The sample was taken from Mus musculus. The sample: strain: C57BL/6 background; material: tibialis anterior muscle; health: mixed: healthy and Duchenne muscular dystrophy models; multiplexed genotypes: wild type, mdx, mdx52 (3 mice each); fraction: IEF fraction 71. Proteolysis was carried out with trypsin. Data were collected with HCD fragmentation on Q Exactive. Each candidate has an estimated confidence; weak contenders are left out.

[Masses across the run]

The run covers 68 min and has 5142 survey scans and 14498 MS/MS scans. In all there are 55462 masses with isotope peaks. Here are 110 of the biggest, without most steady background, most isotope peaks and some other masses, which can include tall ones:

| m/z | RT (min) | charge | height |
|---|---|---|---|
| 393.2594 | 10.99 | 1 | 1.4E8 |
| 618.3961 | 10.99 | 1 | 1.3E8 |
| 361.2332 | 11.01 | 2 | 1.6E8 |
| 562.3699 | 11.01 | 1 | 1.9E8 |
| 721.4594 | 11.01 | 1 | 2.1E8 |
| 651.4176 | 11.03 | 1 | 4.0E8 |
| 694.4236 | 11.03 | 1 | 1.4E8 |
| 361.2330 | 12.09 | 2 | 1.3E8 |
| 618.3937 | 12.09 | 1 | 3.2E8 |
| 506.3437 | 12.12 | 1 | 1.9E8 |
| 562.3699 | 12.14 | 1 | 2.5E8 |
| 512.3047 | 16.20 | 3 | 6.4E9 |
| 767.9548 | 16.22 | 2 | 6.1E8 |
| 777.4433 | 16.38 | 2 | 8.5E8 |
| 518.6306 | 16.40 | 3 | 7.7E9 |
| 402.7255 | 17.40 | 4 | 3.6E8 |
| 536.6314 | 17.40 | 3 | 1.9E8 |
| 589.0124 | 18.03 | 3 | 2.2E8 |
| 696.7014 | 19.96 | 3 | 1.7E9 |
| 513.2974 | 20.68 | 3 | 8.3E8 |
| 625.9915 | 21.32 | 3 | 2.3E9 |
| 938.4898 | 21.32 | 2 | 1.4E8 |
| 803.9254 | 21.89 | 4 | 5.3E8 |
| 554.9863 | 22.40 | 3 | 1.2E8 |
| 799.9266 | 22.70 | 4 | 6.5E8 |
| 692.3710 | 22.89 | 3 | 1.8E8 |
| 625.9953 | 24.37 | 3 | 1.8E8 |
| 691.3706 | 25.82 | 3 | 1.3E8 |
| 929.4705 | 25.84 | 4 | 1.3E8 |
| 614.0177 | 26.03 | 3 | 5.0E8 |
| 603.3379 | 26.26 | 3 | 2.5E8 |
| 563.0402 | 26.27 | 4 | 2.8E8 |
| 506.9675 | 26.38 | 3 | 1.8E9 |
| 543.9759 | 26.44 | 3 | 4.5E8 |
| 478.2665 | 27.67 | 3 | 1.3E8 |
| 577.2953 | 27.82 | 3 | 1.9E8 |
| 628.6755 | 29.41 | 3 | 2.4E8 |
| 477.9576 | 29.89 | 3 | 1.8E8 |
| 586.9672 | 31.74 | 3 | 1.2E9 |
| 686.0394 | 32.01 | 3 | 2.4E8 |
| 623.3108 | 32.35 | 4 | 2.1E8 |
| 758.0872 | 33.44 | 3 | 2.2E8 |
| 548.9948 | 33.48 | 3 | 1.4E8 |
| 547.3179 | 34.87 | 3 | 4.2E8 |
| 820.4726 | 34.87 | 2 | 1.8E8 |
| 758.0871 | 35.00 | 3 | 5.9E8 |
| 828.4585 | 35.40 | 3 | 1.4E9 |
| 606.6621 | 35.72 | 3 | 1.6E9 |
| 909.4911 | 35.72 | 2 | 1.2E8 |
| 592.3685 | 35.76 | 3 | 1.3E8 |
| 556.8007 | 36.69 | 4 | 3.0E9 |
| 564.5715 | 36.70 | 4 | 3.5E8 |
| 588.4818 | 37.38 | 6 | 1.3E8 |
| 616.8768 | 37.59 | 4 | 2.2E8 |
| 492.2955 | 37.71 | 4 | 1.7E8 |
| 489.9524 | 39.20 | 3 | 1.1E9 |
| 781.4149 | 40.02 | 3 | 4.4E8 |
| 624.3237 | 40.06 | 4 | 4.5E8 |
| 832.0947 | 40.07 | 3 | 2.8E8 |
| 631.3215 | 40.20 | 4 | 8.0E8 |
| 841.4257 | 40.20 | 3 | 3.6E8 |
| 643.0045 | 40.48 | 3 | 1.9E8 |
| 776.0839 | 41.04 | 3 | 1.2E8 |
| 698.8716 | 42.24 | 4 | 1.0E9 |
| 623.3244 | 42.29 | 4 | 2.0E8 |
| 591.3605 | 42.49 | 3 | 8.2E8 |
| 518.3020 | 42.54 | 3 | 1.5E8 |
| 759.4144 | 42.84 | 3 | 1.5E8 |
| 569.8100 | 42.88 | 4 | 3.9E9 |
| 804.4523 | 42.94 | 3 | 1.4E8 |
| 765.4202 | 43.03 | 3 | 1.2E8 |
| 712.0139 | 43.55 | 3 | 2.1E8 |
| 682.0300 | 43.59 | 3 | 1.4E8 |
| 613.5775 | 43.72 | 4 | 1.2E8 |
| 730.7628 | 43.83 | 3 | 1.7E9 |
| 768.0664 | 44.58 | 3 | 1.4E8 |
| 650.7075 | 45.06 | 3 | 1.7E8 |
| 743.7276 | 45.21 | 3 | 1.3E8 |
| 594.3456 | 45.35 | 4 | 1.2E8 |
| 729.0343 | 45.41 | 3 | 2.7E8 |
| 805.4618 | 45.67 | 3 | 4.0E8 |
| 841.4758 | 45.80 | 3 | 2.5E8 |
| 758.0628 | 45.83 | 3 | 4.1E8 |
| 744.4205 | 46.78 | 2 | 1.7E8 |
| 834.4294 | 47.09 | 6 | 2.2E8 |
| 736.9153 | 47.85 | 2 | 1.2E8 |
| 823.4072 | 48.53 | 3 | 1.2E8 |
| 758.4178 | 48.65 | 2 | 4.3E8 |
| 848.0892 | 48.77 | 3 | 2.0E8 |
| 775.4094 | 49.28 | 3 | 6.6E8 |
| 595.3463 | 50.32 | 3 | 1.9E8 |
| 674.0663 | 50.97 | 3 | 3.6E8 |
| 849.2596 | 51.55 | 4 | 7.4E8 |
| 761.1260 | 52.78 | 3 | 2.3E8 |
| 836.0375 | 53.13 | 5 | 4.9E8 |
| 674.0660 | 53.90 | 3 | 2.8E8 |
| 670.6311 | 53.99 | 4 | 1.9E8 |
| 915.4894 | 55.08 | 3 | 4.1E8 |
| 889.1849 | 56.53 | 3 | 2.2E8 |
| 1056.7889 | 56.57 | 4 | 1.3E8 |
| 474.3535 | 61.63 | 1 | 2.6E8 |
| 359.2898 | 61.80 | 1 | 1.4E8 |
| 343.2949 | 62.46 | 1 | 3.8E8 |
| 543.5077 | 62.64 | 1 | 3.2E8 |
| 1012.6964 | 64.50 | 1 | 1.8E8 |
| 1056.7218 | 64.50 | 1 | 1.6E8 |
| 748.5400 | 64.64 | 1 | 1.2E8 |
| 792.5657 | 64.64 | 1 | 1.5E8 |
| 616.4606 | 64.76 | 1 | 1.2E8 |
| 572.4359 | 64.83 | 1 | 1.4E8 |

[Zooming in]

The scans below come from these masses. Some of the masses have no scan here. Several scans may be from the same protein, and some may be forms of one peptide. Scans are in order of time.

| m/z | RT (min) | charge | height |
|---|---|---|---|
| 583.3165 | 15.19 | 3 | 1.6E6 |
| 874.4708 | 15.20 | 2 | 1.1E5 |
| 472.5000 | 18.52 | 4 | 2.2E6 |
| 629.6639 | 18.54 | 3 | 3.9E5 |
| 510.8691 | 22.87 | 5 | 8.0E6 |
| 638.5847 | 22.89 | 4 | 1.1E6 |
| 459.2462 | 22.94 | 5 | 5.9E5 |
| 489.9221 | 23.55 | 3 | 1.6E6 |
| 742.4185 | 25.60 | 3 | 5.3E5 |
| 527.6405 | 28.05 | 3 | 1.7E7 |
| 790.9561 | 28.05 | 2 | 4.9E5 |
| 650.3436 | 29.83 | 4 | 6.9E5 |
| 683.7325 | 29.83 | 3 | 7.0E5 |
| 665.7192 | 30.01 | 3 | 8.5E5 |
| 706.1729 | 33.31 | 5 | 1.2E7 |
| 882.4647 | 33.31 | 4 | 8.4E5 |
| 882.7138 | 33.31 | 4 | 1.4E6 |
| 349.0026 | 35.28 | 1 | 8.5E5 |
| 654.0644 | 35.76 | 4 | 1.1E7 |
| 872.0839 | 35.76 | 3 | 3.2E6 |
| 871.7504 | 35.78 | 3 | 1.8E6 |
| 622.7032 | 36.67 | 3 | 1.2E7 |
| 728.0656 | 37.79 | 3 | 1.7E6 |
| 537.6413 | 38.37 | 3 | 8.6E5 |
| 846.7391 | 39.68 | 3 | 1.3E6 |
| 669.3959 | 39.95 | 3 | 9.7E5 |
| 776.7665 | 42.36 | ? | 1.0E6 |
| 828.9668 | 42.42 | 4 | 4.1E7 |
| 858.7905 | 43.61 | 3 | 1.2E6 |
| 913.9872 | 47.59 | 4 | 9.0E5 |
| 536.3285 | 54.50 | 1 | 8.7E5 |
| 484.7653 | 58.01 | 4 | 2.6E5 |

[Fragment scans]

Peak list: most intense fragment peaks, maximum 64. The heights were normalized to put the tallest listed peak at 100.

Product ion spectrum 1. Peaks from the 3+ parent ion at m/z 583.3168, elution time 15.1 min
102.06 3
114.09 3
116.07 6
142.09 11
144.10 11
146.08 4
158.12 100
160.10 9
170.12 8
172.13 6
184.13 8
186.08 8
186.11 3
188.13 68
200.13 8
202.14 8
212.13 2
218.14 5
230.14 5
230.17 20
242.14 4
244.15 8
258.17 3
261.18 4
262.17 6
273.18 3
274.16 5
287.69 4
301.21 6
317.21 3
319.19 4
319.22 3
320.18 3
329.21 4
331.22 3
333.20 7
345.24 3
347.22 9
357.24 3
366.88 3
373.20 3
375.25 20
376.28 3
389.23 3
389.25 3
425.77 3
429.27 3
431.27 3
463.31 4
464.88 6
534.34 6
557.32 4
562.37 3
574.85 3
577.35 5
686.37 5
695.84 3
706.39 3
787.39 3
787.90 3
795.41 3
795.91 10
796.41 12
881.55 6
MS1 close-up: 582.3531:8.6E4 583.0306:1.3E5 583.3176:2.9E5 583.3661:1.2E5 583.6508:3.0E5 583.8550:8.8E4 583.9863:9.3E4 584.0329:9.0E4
Proposed peptide: [+229.1629]-AQQEAERENSK[+229.1629] (confidence 90%)
Source protein: LIM domain only 7 (Lmo7, A0AAQ4VMW3)
Peak identities: 102.06 imm. E; 230.17 tag ion; 301.21 b1; 376.28 y1; 429.27 b2; 463.31 y2; 557.32 b3; 577.35 y3; 686.37 b4; 706.39 y4

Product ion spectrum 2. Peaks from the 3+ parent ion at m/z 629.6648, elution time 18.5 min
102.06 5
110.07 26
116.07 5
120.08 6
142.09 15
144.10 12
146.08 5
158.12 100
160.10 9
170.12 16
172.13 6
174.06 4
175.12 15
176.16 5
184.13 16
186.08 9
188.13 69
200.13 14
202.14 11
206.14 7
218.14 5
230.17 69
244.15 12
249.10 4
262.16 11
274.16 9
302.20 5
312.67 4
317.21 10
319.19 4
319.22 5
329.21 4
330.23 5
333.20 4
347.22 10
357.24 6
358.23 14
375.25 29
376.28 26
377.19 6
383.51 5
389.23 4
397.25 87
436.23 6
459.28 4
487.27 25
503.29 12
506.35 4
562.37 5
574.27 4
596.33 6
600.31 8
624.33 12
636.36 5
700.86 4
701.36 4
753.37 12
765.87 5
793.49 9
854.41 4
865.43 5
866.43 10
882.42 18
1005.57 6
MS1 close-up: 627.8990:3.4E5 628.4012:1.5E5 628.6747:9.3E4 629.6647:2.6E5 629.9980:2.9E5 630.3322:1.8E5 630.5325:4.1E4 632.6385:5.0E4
Proposed peptide: [+229.1629]-QEHEEPDGGFRK[+229.1629] (confidence 99%)
Source protein: Protein phosphatase 1 regulatory subunit 12C (Ppp1r12c, Q3UMT1)
Peak identities: 102.06 imm. E; 110.07 imm. H; 120.08 imm. F; 230.17 tag ion; 312.67 b3²⁺; 330.23 a1; 358.23 b1; 376.28 y1; 377.19 b4²⁺; 397.25 y5²⁺; 459.28 a2; 487.27 b2; 503.29 y7²⁺; 596.33 a3; 624.33 b3; 700.86 y10²⁺; 701.36 y10²⁺ M+1; 753.37 b4; 793.49 y5; 882.42 b5; 1005.57 y7

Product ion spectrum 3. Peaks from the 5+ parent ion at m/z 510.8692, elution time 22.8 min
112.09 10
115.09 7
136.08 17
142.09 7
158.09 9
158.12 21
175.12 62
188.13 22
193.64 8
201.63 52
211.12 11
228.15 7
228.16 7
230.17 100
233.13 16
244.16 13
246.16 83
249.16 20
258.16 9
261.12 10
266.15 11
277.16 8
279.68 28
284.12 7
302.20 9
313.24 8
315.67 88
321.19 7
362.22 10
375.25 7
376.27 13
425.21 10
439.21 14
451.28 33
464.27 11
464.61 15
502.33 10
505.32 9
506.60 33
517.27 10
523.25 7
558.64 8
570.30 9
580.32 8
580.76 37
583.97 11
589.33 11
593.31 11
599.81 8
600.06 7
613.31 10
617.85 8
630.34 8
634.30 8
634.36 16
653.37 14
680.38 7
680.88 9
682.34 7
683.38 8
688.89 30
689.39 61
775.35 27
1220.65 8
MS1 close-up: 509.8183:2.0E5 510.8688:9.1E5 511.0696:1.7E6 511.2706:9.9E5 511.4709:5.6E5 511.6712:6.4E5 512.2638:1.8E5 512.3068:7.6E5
Proposed peptide: [+229.1629]-REDC[+57.0215]SPADK[+229.1629]PYIEEARR (confidence 99%)
Source protein: Carboxymethylenebutenolidase homolog (Cmbl, Q8R1G2)
Peak identities: 112.09 imm. R-NH3; 136.08 imm. Y; 158.09 y1-NH3; 175.12 y1; 193.64 b1²⁺; 201.63 y3²⁺; 230.17 tag ion; 258.16 b2²⁺; 266.15 y4²⁺; 284.12 internal-PAD; 315.67 b3²⁺; 439.21 b5²⁺; 464.27 y9³⁺; 464.61 y9³⁺ M+1; 506.60 b9³⁺; 517.27 y8²⁺; 523.25 b7²⁺; 558.64 y12³⁺; 580.76 b8²⁺; 593.31 b11³⁺; 613.31 b3-NH3; 630.34 b3

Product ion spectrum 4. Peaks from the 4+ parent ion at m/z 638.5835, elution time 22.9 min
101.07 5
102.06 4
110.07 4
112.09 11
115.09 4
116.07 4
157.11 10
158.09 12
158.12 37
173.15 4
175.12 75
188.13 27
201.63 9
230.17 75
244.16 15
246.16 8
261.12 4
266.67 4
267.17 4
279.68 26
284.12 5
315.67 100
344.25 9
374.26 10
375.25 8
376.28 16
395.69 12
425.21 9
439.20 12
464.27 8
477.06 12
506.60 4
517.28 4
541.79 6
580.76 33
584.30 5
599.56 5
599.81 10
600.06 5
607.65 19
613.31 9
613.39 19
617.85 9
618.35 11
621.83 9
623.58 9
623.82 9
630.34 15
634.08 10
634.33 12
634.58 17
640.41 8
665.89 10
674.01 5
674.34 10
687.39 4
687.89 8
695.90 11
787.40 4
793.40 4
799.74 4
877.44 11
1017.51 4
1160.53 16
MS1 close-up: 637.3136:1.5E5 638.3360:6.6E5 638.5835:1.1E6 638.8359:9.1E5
Proposed peptide: [+229.1629]-REDC[+57.0215]SPADK[+229.1629]PYIEEARR picked at isotope +1 (confidence 99%)
Source protein: Carboxymethylenebutenolidase homolog (Cmbl, Q8R1G2)
Peak identities: 102.06 imm. E; 112.09 imm. R-NH3; 157.11 y1-H2O; 158.09 y1-NH3; 175.12 y1; 201.63 y3²⁺; 230.17 tag ion; 284.12 internal-PAD; 315.67 b3²⁺; 395.69 b4²⁺; 439.20 b5²⁺; 464.27 y9³⁺; 506.60 b9³⁺; 517.28 y8²⁺; 580.76 b8²⁺; 613.31 b3-NH3; 630.34 b3; 634.08 p-NH3⁴⁺; 634.33 p-NH3⁴⁺ M+1; 634.58 p-NH3⁴⁺ M+2; 674.01 b13³⁺; 674.34 b13³⁺ M+1; 687.39 y9-NH3²⁺; 695.90 y9²⁺; 1160.53 b8

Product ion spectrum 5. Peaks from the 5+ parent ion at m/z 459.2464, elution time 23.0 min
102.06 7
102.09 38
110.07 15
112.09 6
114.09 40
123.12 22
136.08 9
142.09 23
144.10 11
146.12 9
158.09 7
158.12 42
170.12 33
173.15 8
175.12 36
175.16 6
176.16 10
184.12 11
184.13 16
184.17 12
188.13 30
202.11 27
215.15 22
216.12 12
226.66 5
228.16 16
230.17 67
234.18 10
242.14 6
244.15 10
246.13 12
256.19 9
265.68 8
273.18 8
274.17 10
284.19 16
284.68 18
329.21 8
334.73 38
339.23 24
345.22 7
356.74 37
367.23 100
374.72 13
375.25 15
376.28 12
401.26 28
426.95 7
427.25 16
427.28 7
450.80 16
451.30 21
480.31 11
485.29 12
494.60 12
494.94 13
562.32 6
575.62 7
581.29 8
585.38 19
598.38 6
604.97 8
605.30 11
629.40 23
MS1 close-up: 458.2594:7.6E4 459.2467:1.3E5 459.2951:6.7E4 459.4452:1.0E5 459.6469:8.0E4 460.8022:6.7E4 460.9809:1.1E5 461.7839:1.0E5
Proposed peptide: [+229.1629]-HITDEADRK[+229.1629]YEEVAR picked at isotope +2 (confidence 25%)
Source protein: Tropomyosin alpha-4 chain (Tpm4, Q6IRU2), if the peptide is right
Peak identities: 102.06 imm. E; 110.07 imm. H; 112.09 imm. R-NH3; 136.08 imm. Y; 158.09 y1-NH3; 175.12 y1; 184.12 b1²⁺; 230.17 tag ion; 339.23 a1; 345.22 y3; 367.23 b1; 427.25 y8³⁺; 480.31 b2; 562.32 y7²⁺

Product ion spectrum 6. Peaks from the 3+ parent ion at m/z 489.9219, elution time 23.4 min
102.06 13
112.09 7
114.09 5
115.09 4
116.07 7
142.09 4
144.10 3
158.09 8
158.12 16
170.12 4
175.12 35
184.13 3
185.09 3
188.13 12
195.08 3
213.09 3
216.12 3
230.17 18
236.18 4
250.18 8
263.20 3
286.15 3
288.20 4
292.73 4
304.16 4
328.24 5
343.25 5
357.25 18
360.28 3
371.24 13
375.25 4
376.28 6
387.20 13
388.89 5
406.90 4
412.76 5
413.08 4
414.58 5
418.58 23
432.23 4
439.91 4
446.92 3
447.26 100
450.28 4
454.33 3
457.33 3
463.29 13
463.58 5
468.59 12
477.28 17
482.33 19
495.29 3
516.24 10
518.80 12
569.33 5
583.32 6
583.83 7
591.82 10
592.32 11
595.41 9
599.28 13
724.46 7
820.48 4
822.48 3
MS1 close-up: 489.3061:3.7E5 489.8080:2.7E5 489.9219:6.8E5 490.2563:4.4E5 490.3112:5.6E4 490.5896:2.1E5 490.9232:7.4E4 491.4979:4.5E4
Proposed peptide: [+229.1629]-LRLEM[+15.9949]EM[+15.9949]ER (confidence 99%)
Source protein: Unconventional myosin-XVIIIa (Myo18a, A0A4Y5WWJ7)
Peak identities: 102.06 imm. E; 112.09 imm. R-NH3; 158.09 y1-NH3; 175.12 y1; 230.17 tag ion; 250.18 b2²⁺; 286.15 y2-H2O; 304.16 y2; 343.25 b1; 371.24 b4²⁺; 387.20 y3-CH4SO; 468.59 p-CH4SO³⁺; 482.33 b2-NH3; 516.24 y4-CH4SO; 595.41 b3-NH3; 724.46 b4-NH3

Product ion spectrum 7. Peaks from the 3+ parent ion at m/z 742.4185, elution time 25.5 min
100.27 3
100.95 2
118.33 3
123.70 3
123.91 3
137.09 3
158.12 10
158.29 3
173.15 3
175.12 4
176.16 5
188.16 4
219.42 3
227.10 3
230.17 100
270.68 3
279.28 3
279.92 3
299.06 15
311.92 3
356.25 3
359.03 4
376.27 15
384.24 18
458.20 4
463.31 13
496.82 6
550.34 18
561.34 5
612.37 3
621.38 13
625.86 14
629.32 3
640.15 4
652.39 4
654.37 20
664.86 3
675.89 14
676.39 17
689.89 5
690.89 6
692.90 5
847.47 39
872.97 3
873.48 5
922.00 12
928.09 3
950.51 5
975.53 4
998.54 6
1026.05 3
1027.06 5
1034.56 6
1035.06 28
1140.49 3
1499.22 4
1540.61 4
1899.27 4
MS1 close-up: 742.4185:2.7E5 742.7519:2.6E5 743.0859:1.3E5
Proposed peptide: [+229.1629]-PGPPGK[+229.1629]EEGAPEASSK[+229.1629] (confidence 99%)
Source protein: Unconventional myosin-XVIIIa (Myo18a, A0A4Y5WWJ7)
Peak identities: 230.17 tag ion; 356.25 a2; 376.27 y1; 384.24 b2; 463.31 y2; 496.82 b6²⁺; 550.34 y3; 561.34 b7²⁺; 621.38 y4; 625.86 b8²⁺; 654.37 b9²⁺; 689.89 b10²⁺; 847.47 y6; 872.97 y13²⁺; 873.48 y13²⁺ M+1; 975.53 y8

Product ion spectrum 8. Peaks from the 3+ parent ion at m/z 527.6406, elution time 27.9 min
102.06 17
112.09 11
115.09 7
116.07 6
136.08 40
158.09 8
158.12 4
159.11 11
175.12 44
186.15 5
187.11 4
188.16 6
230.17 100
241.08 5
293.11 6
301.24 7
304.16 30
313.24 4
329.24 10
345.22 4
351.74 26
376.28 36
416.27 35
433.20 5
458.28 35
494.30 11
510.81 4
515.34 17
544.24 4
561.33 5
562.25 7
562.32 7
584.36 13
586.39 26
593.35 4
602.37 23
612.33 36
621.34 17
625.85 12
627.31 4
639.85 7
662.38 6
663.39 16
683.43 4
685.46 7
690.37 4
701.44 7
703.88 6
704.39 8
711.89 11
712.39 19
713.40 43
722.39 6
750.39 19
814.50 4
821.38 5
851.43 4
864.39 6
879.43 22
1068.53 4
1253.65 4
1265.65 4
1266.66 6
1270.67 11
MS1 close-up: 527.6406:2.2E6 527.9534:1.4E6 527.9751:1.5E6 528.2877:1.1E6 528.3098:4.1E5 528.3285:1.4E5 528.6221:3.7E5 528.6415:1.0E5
Proposed peptide: [+229.1629]-K[+100.0160]YEEVARK[+229.1629] (confidence 90%)
Source protein: Tropomyosin alpha-1 chain (Tpm1, P58771) (or a close relative)
Peak identities: 102.06 imm. E; 112.09 imm. R-NH3; 136.08 imm. Y; 230.17 tag ion; 351.74 y4²⁺; 376.28 y1; 416.27 y5²⁺; 458.28 b1; 562.32 y7²⁺; 586.39 y3-NH3; 593.35 a2; 621.34 b2; 685.46 y4-NH3; 722.39 a3; 750.39 b3; 814.50 y5-NH3; 851.43 a4; 879.43 b4

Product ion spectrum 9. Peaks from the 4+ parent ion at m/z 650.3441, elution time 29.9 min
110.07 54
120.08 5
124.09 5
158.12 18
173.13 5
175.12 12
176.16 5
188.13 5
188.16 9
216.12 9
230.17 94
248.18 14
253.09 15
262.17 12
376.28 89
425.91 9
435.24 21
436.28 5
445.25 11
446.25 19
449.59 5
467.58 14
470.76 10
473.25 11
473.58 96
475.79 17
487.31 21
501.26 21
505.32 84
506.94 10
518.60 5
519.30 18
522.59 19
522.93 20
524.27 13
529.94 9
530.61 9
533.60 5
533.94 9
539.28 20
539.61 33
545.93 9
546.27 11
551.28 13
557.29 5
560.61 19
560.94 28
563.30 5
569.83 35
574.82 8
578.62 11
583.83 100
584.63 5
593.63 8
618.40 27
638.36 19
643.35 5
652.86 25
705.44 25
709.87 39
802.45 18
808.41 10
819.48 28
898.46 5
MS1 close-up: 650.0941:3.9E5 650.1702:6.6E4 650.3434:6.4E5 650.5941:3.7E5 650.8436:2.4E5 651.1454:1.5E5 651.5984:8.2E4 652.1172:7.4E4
Proposed peptide: [+229.1629]-SEFK[+229.1629]SEHDM[+15.9949]NVNSLEK[+229.1629] picked at isotope +1 (confidence 98%)
Source protein: Microtubule-actin cross-linking factor 1, isoforms 1/2/3/4 (Macf1, Q9QXZ0)
Peak identities: 110.07 imm. H; 120.08 imm. F; 230.17 tag ion; 253.09 internal-HD; 376.28 y1; 435.24 b7³⁺; 446.25 b2; 473.58 b8³⁺; 475.79 b4²⁺; 487.31 y2-H2O; 505.32 y2; 519.30 b5²⁺; 522.59 b9³⁺; 522.93 b9³⁺ M+1; 560.61 b10³⁺; 560.94 b10³⁺ M+1; 574.82 b6-H2O²⁺; 583.83 b6²⁺; 593.63 b11³⁺; 618.40 y3; 643.35 b7-H2O²⁺; 705.44 y4; 709.87 b8²⁺; 802.45 y5-NH3; 819.48 y5

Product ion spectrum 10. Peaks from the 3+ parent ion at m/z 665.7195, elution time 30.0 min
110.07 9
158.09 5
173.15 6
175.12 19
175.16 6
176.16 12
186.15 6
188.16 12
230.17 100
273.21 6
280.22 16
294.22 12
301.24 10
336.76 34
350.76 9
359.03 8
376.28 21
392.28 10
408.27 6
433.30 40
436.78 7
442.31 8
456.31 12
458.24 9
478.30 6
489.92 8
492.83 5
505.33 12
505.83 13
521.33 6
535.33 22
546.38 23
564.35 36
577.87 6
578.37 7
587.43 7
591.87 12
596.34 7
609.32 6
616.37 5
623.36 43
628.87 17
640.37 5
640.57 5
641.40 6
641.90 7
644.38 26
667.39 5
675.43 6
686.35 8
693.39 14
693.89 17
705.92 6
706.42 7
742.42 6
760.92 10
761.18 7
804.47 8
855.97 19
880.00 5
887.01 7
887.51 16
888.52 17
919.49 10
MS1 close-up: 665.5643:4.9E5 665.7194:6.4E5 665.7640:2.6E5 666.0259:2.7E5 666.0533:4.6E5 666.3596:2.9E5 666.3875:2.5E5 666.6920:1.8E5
Proposed peptide: [+229.1629]-K[+229.1629]IM[+15.9949]QTDEEIGK[+229.1629] (confidence 99%)
Source protein: Dr1-associated corepressor (Drap1, Q9D6N5)
Peak identities: 230.17 tag ion; 294.22 b1²⁺; 350.76 b2²⁺; 376.28 y1; 433.30 y2; 546.38 y3; 587.43 b1; 596.34 b6²⁺; 644.38 p-CH4SO³⁺; 675.43 y4; 804.47 y5; 919.49 y6

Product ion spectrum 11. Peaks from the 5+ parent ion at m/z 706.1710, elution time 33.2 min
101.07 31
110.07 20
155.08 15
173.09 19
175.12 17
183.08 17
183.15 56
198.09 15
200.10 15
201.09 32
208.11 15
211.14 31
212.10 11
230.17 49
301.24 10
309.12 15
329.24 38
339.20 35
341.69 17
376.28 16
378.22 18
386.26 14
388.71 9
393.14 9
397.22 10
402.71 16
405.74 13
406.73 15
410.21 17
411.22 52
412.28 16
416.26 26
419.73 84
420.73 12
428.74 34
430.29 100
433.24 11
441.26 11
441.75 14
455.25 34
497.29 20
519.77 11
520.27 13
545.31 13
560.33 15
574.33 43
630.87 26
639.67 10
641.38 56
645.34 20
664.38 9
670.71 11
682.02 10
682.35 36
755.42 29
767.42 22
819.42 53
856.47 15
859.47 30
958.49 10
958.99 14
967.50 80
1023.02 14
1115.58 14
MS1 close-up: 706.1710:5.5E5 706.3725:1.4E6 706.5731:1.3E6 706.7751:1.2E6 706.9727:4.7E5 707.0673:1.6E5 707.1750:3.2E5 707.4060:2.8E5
Proposed peptide: [+229.1629]-VTPNNTAEAQPLQPTSDLK[+229.1629]EDHHEIGAR (confidence 90%)
Source protein: Torsin-1A-interacting protein 2 (Tor1aip2, Q8BYU6)
Peak identities: 101.07 imm. Q; 110.07 imm. H; 175.12 y1; 230.17 tag ion; 301.24 a1; 329.24 b1; 339.20 internal-QPL; 341.69 y6²⁺; 410.21 y7²⁺; 412.28 b2-H2O; 416.26 y4; 430.29 b2; 545.31 y5; 641.38 b4; 645.34 y15³⁺; 755.42 b5; 767.42 y11²⁺; 819.42 y7; 856.47 b6; 958.49 y15-H2O²⁺; 958.99 y15-NH3²⁺; 967.50 y15²⁺; 1023.02 y16-NH3²⁺

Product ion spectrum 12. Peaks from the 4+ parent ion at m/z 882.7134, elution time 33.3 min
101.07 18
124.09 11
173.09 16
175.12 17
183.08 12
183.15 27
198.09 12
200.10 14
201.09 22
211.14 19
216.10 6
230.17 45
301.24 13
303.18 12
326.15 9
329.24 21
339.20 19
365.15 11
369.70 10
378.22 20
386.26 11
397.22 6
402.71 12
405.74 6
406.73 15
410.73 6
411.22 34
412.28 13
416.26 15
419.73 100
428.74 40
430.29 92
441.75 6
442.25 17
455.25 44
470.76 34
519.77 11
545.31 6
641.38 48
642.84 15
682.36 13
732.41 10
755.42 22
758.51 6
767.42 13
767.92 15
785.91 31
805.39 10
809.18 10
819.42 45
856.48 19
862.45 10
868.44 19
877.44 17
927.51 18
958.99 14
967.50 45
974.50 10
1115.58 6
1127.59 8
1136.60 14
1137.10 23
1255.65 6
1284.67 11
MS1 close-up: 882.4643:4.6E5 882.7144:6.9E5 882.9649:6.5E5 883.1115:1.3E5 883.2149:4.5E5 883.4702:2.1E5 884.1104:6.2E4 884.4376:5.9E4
Proposed peptide: [+229.1629]-VTPNNTAEAQPLQPTSDLK[+229.1629]EDHHEIGAR picked at isotope +1 (confidence 99%)
Source protein: Torsin-1A-interacting protein 2 (Tor1aip2, Q8BYU6)
Peak identities: 101.07 imm. Q; 175.12 y1; 230.17 tag ion; 301.24 a1; 303.18 y3; 326.15 internal-PNN; 329.24 b1; 339.20 internal-QPL; 412.28 b2-H2O; 416.26 y4; 430.29 b2; 545.31 y5; 641.38 b4; 682.36 y6; 755.42 b5; 767.42 y11²⁺; 767.92 y11²⁺ M+1; 819.42 y7; 856.48 b6; 868.44 y13²⁺; 927.51 b7; 958.99 y15-NH3²⁺; 967.50 y15²⁺; 1127.59 b9; 1136.60 y18²⁺; 1137.10 y18²⁺ M+1; 1255.65 b10

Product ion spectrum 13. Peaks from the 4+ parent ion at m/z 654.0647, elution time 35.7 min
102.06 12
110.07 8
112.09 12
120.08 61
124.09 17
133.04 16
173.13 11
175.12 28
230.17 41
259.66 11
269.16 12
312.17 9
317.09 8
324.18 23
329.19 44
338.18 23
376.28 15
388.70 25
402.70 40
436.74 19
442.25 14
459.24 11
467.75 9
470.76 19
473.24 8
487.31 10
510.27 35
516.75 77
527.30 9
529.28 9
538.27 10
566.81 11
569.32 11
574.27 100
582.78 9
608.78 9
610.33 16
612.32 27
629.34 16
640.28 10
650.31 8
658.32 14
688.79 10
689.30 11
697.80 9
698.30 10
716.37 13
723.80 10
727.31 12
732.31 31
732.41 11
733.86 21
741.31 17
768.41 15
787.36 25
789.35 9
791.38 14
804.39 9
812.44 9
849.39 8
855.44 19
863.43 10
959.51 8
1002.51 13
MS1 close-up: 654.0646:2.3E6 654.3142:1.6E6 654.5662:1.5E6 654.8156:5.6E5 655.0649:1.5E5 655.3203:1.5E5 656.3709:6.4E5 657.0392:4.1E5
Proposed peptide: [+229.1629]-RC[+57.0215]EELDDC[+57.0215]SSIFSGVGSRPGR (confidence 99%)
Source protein: Unconventional myosin-XVIIIa (Myo18a, A0A4Y5WWJ7)
Peak identities: 102.06 imm. E; 112.09 imm. R-NH3; 120.08 imm. F; 133.04 imm. C(cam); 175.12 y1; 230.17 tag ion; 312.17 y3-NH3; 329.19 y3; 338.18 b3²⁺; 402.70 b4²⁺; 436.74 y9²⁺; 459.24 b5²⁺; 510.27 y10²⁺; 516.75 b6²⁺; 529.28 b2-NH3; 566.81 y11²⁺; 574.27 b7²⁺; 610.33 y12²⁺; 612.32 y6-NH3; 629.34 y6; 658.32 b3-NH3; 688.79 b9-H2O²⁺; 689.30 b9-H2O²⁺ M+1; 697.80 b9²⁺; 698.30 b9²⁺ M+1; 732.31 b10-H2O²⁺; 733.86 y14²⁺; 741.31 b10²⁺; 768.41 y8-NH3; 787.36 b4-NH3; 791.38 y15²⁺; 804.39 b4; 855.44 y9-NH3; 1002.51 y10-NH3

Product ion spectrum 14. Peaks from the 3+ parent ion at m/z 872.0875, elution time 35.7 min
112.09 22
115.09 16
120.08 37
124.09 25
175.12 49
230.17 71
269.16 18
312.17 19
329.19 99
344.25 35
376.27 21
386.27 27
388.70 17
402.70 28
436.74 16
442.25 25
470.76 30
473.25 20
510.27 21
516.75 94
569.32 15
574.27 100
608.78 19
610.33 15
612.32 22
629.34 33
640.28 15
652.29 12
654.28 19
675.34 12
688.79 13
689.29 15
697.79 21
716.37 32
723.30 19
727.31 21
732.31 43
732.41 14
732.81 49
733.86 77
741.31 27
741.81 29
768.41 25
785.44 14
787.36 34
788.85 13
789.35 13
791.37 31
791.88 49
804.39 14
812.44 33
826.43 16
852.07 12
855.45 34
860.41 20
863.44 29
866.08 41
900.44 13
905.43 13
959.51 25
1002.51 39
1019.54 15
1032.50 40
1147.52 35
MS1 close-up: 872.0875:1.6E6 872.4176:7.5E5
Proposed peptide: [+229.1629]-RC[+57.0215]EELDDC[+57.0215]SSIFSGVGSRPGR picked at isotope +1 (confidence 99%)
Source protein: Unconventional myosin-XVIIIa (Myo18a, A0A4Y5WWJ7)
Peak identities: 112.09 imm. R-NH3; 120.08 imm. F; 175.12 y1; 230.17 tag ion; 312.17 y3-NH3; 329.19 y3; 386.27 b1; 402.70 b4²⁺; 436.74 y9²⁺; 510.27 y10²⁺; 516.75 b6²⁺; 574.27 b7²⁺; 610.33 y12²⁺; 612.32 y6-NH3; 654.28 b8²⁺; 675.34 b3; 688.79 b9-H2O²⁺; 689.29 b9-NH3²⁺; 697.79 b9²⁺; 732.31 b10-H2O²⁺; 732.81 b10-H2O²⁺ M+1; 733.86 y14²⁺; 741.31 b10²⁺; 741.81 b10²⁺ M+1; 768.41 y8-NH3; 785.44 y8; 787.36 b4-NH3; 788.85 b11-H2O²⁺; 789.35 b11-H2O²⁺ M+1; 791.37 y15²⁺; 791.88 y15²⁺ M+1; 804.39 b4; 855.45 y9-NH3; 866.08 p-NH3³⁺; 900.44 b5-NH3; 905.43 y17²⁺; 1002.51 y10-NH3; 1019.54 y10; 1032.50 b6; 1147.52 b7

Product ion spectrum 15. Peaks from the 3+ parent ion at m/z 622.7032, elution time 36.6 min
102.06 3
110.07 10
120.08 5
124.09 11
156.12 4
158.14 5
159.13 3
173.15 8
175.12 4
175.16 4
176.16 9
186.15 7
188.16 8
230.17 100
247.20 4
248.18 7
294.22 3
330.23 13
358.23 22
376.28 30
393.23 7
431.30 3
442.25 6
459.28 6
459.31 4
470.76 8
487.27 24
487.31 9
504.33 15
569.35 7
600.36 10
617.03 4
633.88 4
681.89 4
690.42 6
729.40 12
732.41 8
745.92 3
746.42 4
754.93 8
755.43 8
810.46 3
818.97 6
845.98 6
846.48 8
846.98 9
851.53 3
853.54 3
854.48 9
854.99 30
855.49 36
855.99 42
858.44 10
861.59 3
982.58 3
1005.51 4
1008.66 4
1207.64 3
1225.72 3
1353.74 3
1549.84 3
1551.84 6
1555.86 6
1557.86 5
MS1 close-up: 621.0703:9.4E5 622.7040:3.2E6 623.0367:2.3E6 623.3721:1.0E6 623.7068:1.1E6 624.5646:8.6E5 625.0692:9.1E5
Proposed peptide: [+229.1629]-QELEEFK[+229.1629]QK[+229.1629] (confidence 99%)
Source protein: Protein PET100 homolog, mitochondrial (Pet100, P0DJE0)
Peak identities: 102.06 imm. E; 120.08 imm. F; 230.17 tag ion; 330.23 a1; 358.23 b1; 376.28 y1; 431.30 y3²⁺; 459.28 a2; 487.27 b2; 487.31 y2-NH3; 504.33 y2; 569.35 y5²⁺; 600.36 b3; 617.03 p-NH3³⁺; 633.88 y6²⁺; 681.89 b7²⁺; 690.42 y7²⁺; 729.40 b4; 745.92 b8²⁺; 746.42 y8-NH3²⁺; 858.44 b5; 861.59 y3; 1005.51 b6; 1008.66 y4

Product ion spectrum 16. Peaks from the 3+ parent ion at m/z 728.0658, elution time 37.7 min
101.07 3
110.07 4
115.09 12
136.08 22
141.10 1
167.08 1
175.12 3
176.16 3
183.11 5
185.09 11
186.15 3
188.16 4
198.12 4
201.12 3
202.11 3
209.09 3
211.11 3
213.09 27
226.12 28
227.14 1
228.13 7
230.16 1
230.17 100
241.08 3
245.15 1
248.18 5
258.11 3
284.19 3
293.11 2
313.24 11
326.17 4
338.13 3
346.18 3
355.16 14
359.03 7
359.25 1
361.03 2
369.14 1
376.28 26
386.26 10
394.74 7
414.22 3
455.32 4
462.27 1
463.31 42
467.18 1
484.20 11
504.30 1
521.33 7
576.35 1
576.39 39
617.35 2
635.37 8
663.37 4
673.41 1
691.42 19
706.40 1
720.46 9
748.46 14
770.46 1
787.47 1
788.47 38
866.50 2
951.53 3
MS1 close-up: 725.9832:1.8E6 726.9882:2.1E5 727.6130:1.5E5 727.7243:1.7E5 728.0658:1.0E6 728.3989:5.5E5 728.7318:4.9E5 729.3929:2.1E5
Proposed peptide: LNYK[+229.1629]PQEEYPDLSK[+229.1629] (confidence 99%)
Source protein: Creatine kinase M-type (Ckm, P07310)
Peak identities: 101.07 imm. Q; 136.08 imm. Y; 211.11 b2-NH3; 228.13 b2; 230.17 tag ion; 326.17 internal-PDL; 355.16 internal-PQE; 359.25 y1-NH3; 376.28 y1; 394.74 y5²⁺; 463.31 y2; 484.20 internal-PQEE; 576.39 y3; 635.37 internal-NYK[+229.1629]; 673.41 y4-H2O; 691.42 y4; 720.46 a4; 748.46 b4; 770.46 y5-H2O; 788.47 y5; 951.53 y6

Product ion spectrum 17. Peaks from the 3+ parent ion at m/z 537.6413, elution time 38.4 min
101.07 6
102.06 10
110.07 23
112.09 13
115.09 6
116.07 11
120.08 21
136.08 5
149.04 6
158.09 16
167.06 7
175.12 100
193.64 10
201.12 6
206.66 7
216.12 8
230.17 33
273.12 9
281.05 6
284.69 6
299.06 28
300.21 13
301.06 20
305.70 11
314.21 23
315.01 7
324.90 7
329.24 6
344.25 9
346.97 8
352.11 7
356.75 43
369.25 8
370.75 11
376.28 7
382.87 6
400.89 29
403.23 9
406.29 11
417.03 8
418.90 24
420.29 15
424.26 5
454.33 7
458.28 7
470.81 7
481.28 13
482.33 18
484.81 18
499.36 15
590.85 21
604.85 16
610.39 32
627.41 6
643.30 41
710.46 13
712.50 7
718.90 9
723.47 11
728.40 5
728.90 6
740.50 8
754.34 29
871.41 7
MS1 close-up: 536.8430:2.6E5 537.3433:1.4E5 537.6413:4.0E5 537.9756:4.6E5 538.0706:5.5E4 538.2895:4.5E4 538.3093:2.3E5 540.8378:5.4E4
Proposed peptide: [+229.1629]-RIQLVEE[-18.0106]ELDR (confidence 45%); [+229.1629]-RIQLVEEE[-18.0106]LDR (confidence 45%)
Source protein: Tropomyosin alpha-1 chain (Tpm1, P58771) (or a close relative)
Peak identities for the first candidate: 101.07 imm. Q; 102.06 imm. E; 112.09 imm. R-NH3; 158.09 y1-NH3; 175.12 y1; 193.64 b1²⁺; 230.17 tag ion; 273.12 y2-NH3; 305.70 b3-NH3²⁺; 314.21 b3²⁺; 370.75 b4²⁺; 403.23 y3; 420.29 b5²⁺; 482.33 b2-NH3; 484.81 b6²⁺; 499.36 b2; 604.85 b8²⁺; 610.39 b3-NH3; 627.41 b3; 643.30 y5; 712.50 a4; 718.90 b10²⁺; 723.47 b4-NH3; 740.50 b4; 754.34 y6-H2O; 871.41 y7

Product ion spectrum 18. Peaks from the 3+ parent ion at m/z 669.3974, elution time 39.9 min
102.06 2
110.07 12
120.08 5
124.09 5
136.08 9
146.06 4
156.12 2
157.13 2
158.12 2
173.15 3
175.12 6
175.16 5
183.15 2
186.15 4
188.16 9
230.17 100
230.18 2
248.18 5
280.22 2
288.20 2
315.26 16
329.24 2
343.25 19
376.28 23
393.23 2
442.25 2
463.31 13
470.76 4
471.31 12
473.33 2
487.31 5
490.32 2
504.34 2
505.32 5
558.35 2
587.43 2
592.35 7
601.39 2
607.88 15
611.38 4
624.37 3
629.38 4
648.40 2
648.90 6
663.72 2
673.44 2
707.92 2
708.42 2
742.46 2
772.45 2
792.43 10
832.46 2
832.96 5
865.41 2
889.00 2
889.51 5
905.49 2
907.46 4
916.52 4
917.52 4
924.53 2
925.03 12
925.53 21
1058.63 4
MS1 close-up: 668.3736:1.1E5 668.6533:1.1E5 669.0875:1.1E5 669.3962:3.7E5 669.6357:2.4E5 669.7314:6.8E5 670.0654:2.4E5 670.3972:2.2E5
Proposed peptide: [+229.1629]-IQSALK[+229.1629]DAEESK[+229.1629] (confidence 99%)
Source protein: RAD50-interacting protein 1 (Rint1, Q8BZ36)
Peak identities: 102.06 imm. E; 230.17 tag ion; 315.26 a1; 343.25 b1; 376.28 y1; 463.31 y2; 471.31 b2; 558.35 b3; 592.35 y3; 601.39 a4; 607.88 b7²⁺; 629.38 b4; 663.72 p-NH3³⁺; 707.92 b9²⁺; 742.46 b5; 772.45 b10²⁺; 792.43 y5; 832.46 y11²⁺; 907.46 y6

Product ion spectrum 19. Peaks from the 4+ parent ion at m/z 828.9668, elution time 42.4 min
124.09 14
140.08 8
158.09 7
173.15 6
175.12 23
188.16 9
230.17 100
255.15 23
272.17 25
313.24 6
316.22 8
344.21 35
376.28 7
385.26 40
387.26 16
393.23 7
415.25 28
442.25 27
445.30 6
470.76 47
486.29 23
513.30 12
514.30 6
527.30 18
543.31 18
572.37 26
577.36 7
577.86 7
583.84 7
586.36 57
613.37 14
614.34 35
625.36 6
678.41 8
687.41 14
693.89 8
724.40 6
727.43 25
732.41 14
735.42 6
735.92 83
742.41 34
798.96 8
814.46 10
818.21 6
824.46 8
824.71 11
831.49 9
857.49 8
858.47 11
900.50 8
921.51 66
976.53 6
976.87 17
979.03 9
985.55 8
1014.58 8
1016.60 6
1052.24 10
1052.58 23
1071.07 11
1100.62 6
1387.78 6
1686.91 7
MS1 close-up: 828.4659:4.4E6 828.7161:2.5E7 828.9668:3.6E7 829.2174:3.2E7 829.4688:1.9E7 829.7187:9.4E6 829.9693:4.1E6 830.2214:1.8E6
Proposed peptide: [+229.1629]-NAAGAISK[+229.1629]PSDSTGPITAK[+229.1629]DEVELPR picked at isotope +1 (confidence 90%)
Source protein: Titin (Ttn, A2ASS6)
Peak identities: 158.09 y1-NH3; 175.12 y1; 230.17 tag ion; 255.15 y2-NH3; 272.17 y2; 316.22 a1; 344.21 b1; 385.26 y3; 387.26 a2; 415.25 b2; 445.30 internal-SK[+229.1629]; 486.29 b3; 514.30 y4; 543.31 b4; 577.36 b8-H2O²⁺; 577.86 b8-H2O²⁺ M+1; 586.36 b8²⁺; 613.37 y5; 614.34 b5; 678.41 b10²⁺; 693.89 y10²⁺; 724.40 y6-H2O; 727.43 b6; 735.92 b11²⁺; 742.41 y6; 798.96 y12²⁺; 814.46 b7; 824.46 p-NH3⁴⁺; 824.71 p-NH3⁴⁺ M+1; 857.49 b20³⁺; 858.47 b14²⁺; 900.50 b21³⁺; 921.51 y15²⁺; 976.53 b23³⁺; 976.87 b23³⁺ M+1; 979.03 y16²⁺; 1071.07 y18²⁺

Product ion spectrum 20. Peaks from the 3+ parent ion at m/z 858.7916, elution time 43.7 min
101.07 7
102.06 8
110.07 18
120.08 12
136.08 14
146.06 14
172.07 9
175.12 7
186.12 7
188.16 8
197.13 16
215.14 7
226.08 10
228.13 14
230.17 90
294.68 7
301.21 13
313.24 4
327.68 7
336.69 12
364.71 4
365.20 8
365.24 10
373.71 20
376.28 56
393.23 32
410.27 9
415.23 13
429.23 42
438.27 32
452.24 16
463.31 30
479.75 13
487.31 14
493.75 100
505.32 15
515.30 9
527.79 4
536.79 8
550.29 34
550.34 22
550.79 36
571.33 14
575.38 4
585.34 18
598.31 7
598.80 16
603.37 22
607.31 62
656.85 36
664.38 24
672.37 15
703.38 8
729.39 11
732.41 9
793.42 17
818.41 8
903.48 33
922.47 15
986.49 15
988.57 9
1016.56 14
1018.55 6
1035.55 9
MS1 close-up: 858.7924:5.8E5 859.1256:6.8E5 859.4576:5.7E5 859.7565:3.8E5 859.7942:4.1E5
Proposed peptide: [+229.1629]-AHFSGQELNVVQIEENSSK[+229.1629] (confidence 99%)
Source protein: EH domain-binding protein 1 (Ehbp1, Q69ZW3)
Peak identities: 101.07 imm. Q; 102.06 imm. E; 110.07 imm. H; 120.08 imm. F; 228.13 internal-LN; 230.17 tag ion; 301.21 b1; 327.68 b4-H2O²⁺; 336.69 b4²⁺; 365.20 b5²⁺; 376.28 y1; 410.27 a2; 429.23 b6²⁺; 438.27 b2; 463.31 y2; 493.75 b7²⁺; 550.29 b8²⁺; 550.34 y3; 550.79 b8²⁺ M+1; 585.34 b3; 598.31 b9-H2O²⁺; 598.80 b9-NH3²⁺; 607.31 b9²⁺; 656.85 b10²⁺; 664.38 y4; 672.37 b4; 729.39 b5; 793.42 y5; 922.47 y6; 986.49 b7; 1035.55 y7

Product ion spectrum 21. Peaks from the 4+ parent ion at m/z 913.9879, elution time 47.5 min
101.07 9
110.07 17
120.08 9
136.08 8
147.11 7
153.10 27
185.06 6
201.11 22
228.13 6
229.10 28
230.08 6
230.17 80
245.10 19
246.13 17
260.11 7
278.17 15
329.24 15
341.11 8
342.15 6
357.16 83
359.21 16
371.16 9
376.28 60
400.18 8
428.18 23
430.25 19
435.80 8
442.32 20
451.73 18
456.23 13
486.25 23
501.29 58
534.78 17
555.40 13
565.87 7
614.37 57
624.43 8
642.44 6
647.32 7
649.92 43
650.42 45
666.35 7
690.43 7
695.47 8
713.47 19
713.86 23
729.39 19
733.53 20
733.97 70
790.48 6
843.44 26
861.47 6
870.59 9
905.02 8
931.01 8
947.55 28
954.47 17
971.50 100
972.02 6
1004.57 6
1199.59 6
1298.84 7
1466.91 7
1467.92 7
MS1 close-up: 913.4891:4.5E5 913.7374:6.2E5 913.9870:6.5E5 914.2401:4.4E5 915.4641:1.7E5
Proposed peptide: [+229.1629]-EAALN[+0.9840]NQPMQVMAEPSNEPAPALFHK[+229.1629]K[+229.1629] picked at isotope +2 (confidence 90%)
Source protein: Histone-lysine N-methyltransferase Smyd1 (Smyd1, P97443)
Peak identities: 101.07 imm. Q; 110.07 imm. H; 120.08 imm. F; 201.11 internal-PM-CO; 228.13 internal-QV; 229.10 internal-PM; 230.08 internal-N[+0.9840]N; 230.17 tag ion; 260.11 internal-MQ; 357.16 internal-QPM; 359.21 b1; 376.28 y1; 428.18 internal-EPSN; 430.25 b2; 435.80 y3²⁺; 456.23 internal-PMQV; 501.29 b3; 565.87 y5²⁺; 614.37 b4; 649.92 y7²⁺; 650.42 y7²⁺ M+1; 729.39 b5; 733.53 y2; 733.97 y9²⁺; 843.44 b6; 870.59 y3; 947.55 y13²⁺; 954.47 b7-NH3; 971.50 b7; 1199.59 b9; 1298.84 y7; 1466.91 y9; 1467.92 y9 M+1

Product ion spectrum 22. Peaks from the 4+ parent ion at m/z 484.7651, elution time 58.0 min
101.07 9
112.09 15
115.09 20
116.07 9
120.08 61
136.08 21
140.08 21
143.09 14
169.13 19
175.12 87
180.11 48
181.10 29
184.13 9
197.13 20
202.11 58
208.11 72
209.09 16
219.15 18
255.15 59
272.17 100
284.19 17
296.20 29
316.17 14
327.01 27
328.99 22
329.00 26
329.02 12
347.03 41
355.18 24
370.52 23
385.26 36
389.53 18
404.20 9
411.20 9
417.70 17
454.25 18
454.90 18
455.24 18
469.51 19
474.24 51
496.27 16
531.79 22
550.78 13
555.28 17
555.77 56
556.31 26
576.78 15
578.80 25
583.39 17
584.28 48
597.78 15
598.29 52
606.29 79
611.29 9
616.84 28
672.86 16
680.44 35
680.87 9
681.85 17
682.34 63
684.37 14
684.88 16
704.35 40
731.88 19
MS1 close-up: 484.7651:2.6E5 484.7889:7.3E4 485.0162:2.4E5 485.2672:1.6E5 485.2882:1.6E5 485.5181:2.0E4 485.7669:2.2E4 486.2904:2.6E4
Proposed peptide: not identified

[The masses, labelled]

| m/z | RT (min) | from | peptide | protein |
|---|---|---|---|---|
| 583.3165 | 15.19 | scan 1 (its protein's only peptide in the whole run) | [+229.1629]-AQQEAERENSK[+229.1629] | Lmo7 (rests on one peptide) |
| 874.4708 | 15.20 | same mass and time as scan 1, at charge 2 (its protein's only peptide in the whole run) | [+229.1629]-AQQEAERENSK[+229.1629] | Lmo7 (rests on one peptide) |
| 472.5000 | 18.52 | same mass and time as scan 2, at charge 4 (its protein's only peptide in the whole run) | [+229.1629]-QEHEEPDGGFRK[+229.1629] | Ppp1r12c (rests on one peptide) |
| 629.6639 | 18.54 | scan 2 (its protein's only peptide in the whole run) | [+229.1629]-QEHEEPDGGFRK[+229.1629] | Ppp1r12c (rests on one peptide) |
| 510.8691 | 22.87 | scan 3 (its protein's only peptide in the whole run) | [+229.1629]-REDC[+57.0215]SPADK[+229.1629]PYIEEARR | Cmbl (rests on one peptide) |
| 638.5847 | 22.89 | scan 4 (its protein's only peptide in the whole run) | [+229.1629]-REDC[+57.0215]SPADK[+229.1629]PYIEEARR picked at isotope +1 | Cmbl (rests on one peptide) |
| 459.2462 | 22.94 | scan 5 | [+229.1629]-HITDEADRK[+229.1629]YEEVAR picked at isotope +2 (only a guess) | Tpm4, if the peptide is right |
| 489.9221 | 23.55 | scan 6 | [+229.1629]-LRLEM[+15.9949]EM[+15.9949]ER | Myo18a |
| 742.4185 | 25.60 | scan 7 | [+229.1629]-PGPPGK[+229.1629]EEGAPEASSK[+229.1629] | Myo18a |
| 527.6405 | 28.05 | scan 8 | [+229.1629]-K[+100.0160]YEEVARK[+229.1629] | Tpm1 (or a close relative) |
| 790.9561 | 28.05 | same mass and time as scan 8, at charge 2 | [+229.1629]-K[+100.0160]YEEVARK[+229.1629] | Tpm1 (or a close relative) |
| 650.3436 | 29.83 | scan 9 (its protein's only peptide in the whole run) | [+229.1629]-SEFK[+229.1629]SEHDM[+15.9949]NVNSLEK[+229.1629] picked at isotope +1 | Macf1 (rests on one peptide) |
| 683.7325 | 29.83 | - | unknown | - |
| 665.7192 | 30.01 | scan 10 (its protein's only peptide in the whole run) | [+229.1629]-K[+229.1629]IM[+15.9949]QTDEEIGK[+229.1629] | Drap1 (rests on one peptide) |
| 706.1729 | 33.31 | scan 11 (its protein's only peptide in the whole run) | [+229.1629]-VTPNNTAEAQPLQPTSDLK[+229.1629]EDHHEIGAR | Tor1aip2 (rests on one peptide) |
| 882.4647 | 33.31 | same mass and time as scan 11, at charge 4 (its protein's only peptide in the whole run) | [+229.1629]-VTPNNTAEAQPLQPTSDLK[+229.1629]EDHHEIGAR | Tor1aip2 (rests on one peptide) |
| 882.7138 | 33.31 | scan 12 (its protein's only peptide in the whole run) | [+229.1629]-VTPNNTAEAQPLQPTSDLK[+229.1629]EDHHEIGAR picked at isotope +1 | Tor1aip2 (rests on one peptide) |
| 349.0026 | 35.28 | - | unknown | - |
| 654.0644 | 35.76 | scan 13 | [+229.1629]-RC[+57.0215]EELDDC[+57.0215]SSIFSGVGSRPGR | Myo18a |
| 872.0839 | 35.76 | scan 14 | [+229.1629]-RC[+57.0215]EELDDC[+57.0215]SSIFSGVGSRPGR picked at isotope +1 | Myo18a |
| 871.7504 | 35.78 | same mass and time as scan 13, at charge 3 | [+229.1629]-RC[+57.0215]EELDDC[+57.0215]SSIFSGVGSRPGR | Myo18a |
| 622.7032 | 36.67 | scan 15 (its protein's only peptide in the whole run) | [+229.1629]-QELEEFK[+229.1629]QK[+229.1629] | Pet100 (rests on one peptide) |
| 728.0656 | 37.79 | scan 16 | LNYK[+229.1629]PQEEYPDLSK[+229.1629] | Ckm |
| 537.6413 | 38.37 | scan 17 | [+229.1629]-RIQLVEE[-18.0106]ELDR (site uncertain) | Tpm1 (or a close relative) |
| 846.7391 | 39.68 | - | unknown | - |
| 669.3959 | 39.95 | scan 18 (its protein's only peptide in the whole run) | [+229.1629]-IQSALK[+229.1629]DAEESK[+229.1629] | Rint1 (rests on one peptide) |
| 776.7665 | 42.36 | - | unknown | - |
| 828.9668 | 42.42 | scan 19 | [+229.1629]-NAAGAISK[+229.1629]PSDSTGPITAK[+229.1629]DEVELPR picked at isotope +1 | Ttn |
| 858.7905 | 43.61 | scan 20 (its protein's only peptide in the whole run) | [+229.1629]-AHFSGQELNVVQIEENSSK[+229.1629] | Ehbp1 (rests on one peptide) |
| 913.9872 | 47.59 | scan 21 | [+229.1629]-EAALN[+0.9840]NQPMQVMAEPSNEPAPALFHK[+229.1629]K[+229.1629] picked at isotope +2 | Smyd1 |
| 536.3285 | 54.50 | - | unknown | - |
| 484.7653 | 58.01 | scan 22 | unknown | - |

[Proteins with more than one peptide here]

- Scans 6, 7, 13 and 14: 3 peptides of Unconventional myosin-XVIIIa (Myo18a, A0A4Y5WWJ7). These scans cover residues 24-39, 1540-1548 and 2052-2072 of its 2409 residues.
- Scans 8 and 17: 2 peptides of Tropomyosin alpha-1 chain (Tpm1, P58771). These scans cover residues 91-101 and 161-168 of its 284 residues. Each could also come from a close relative.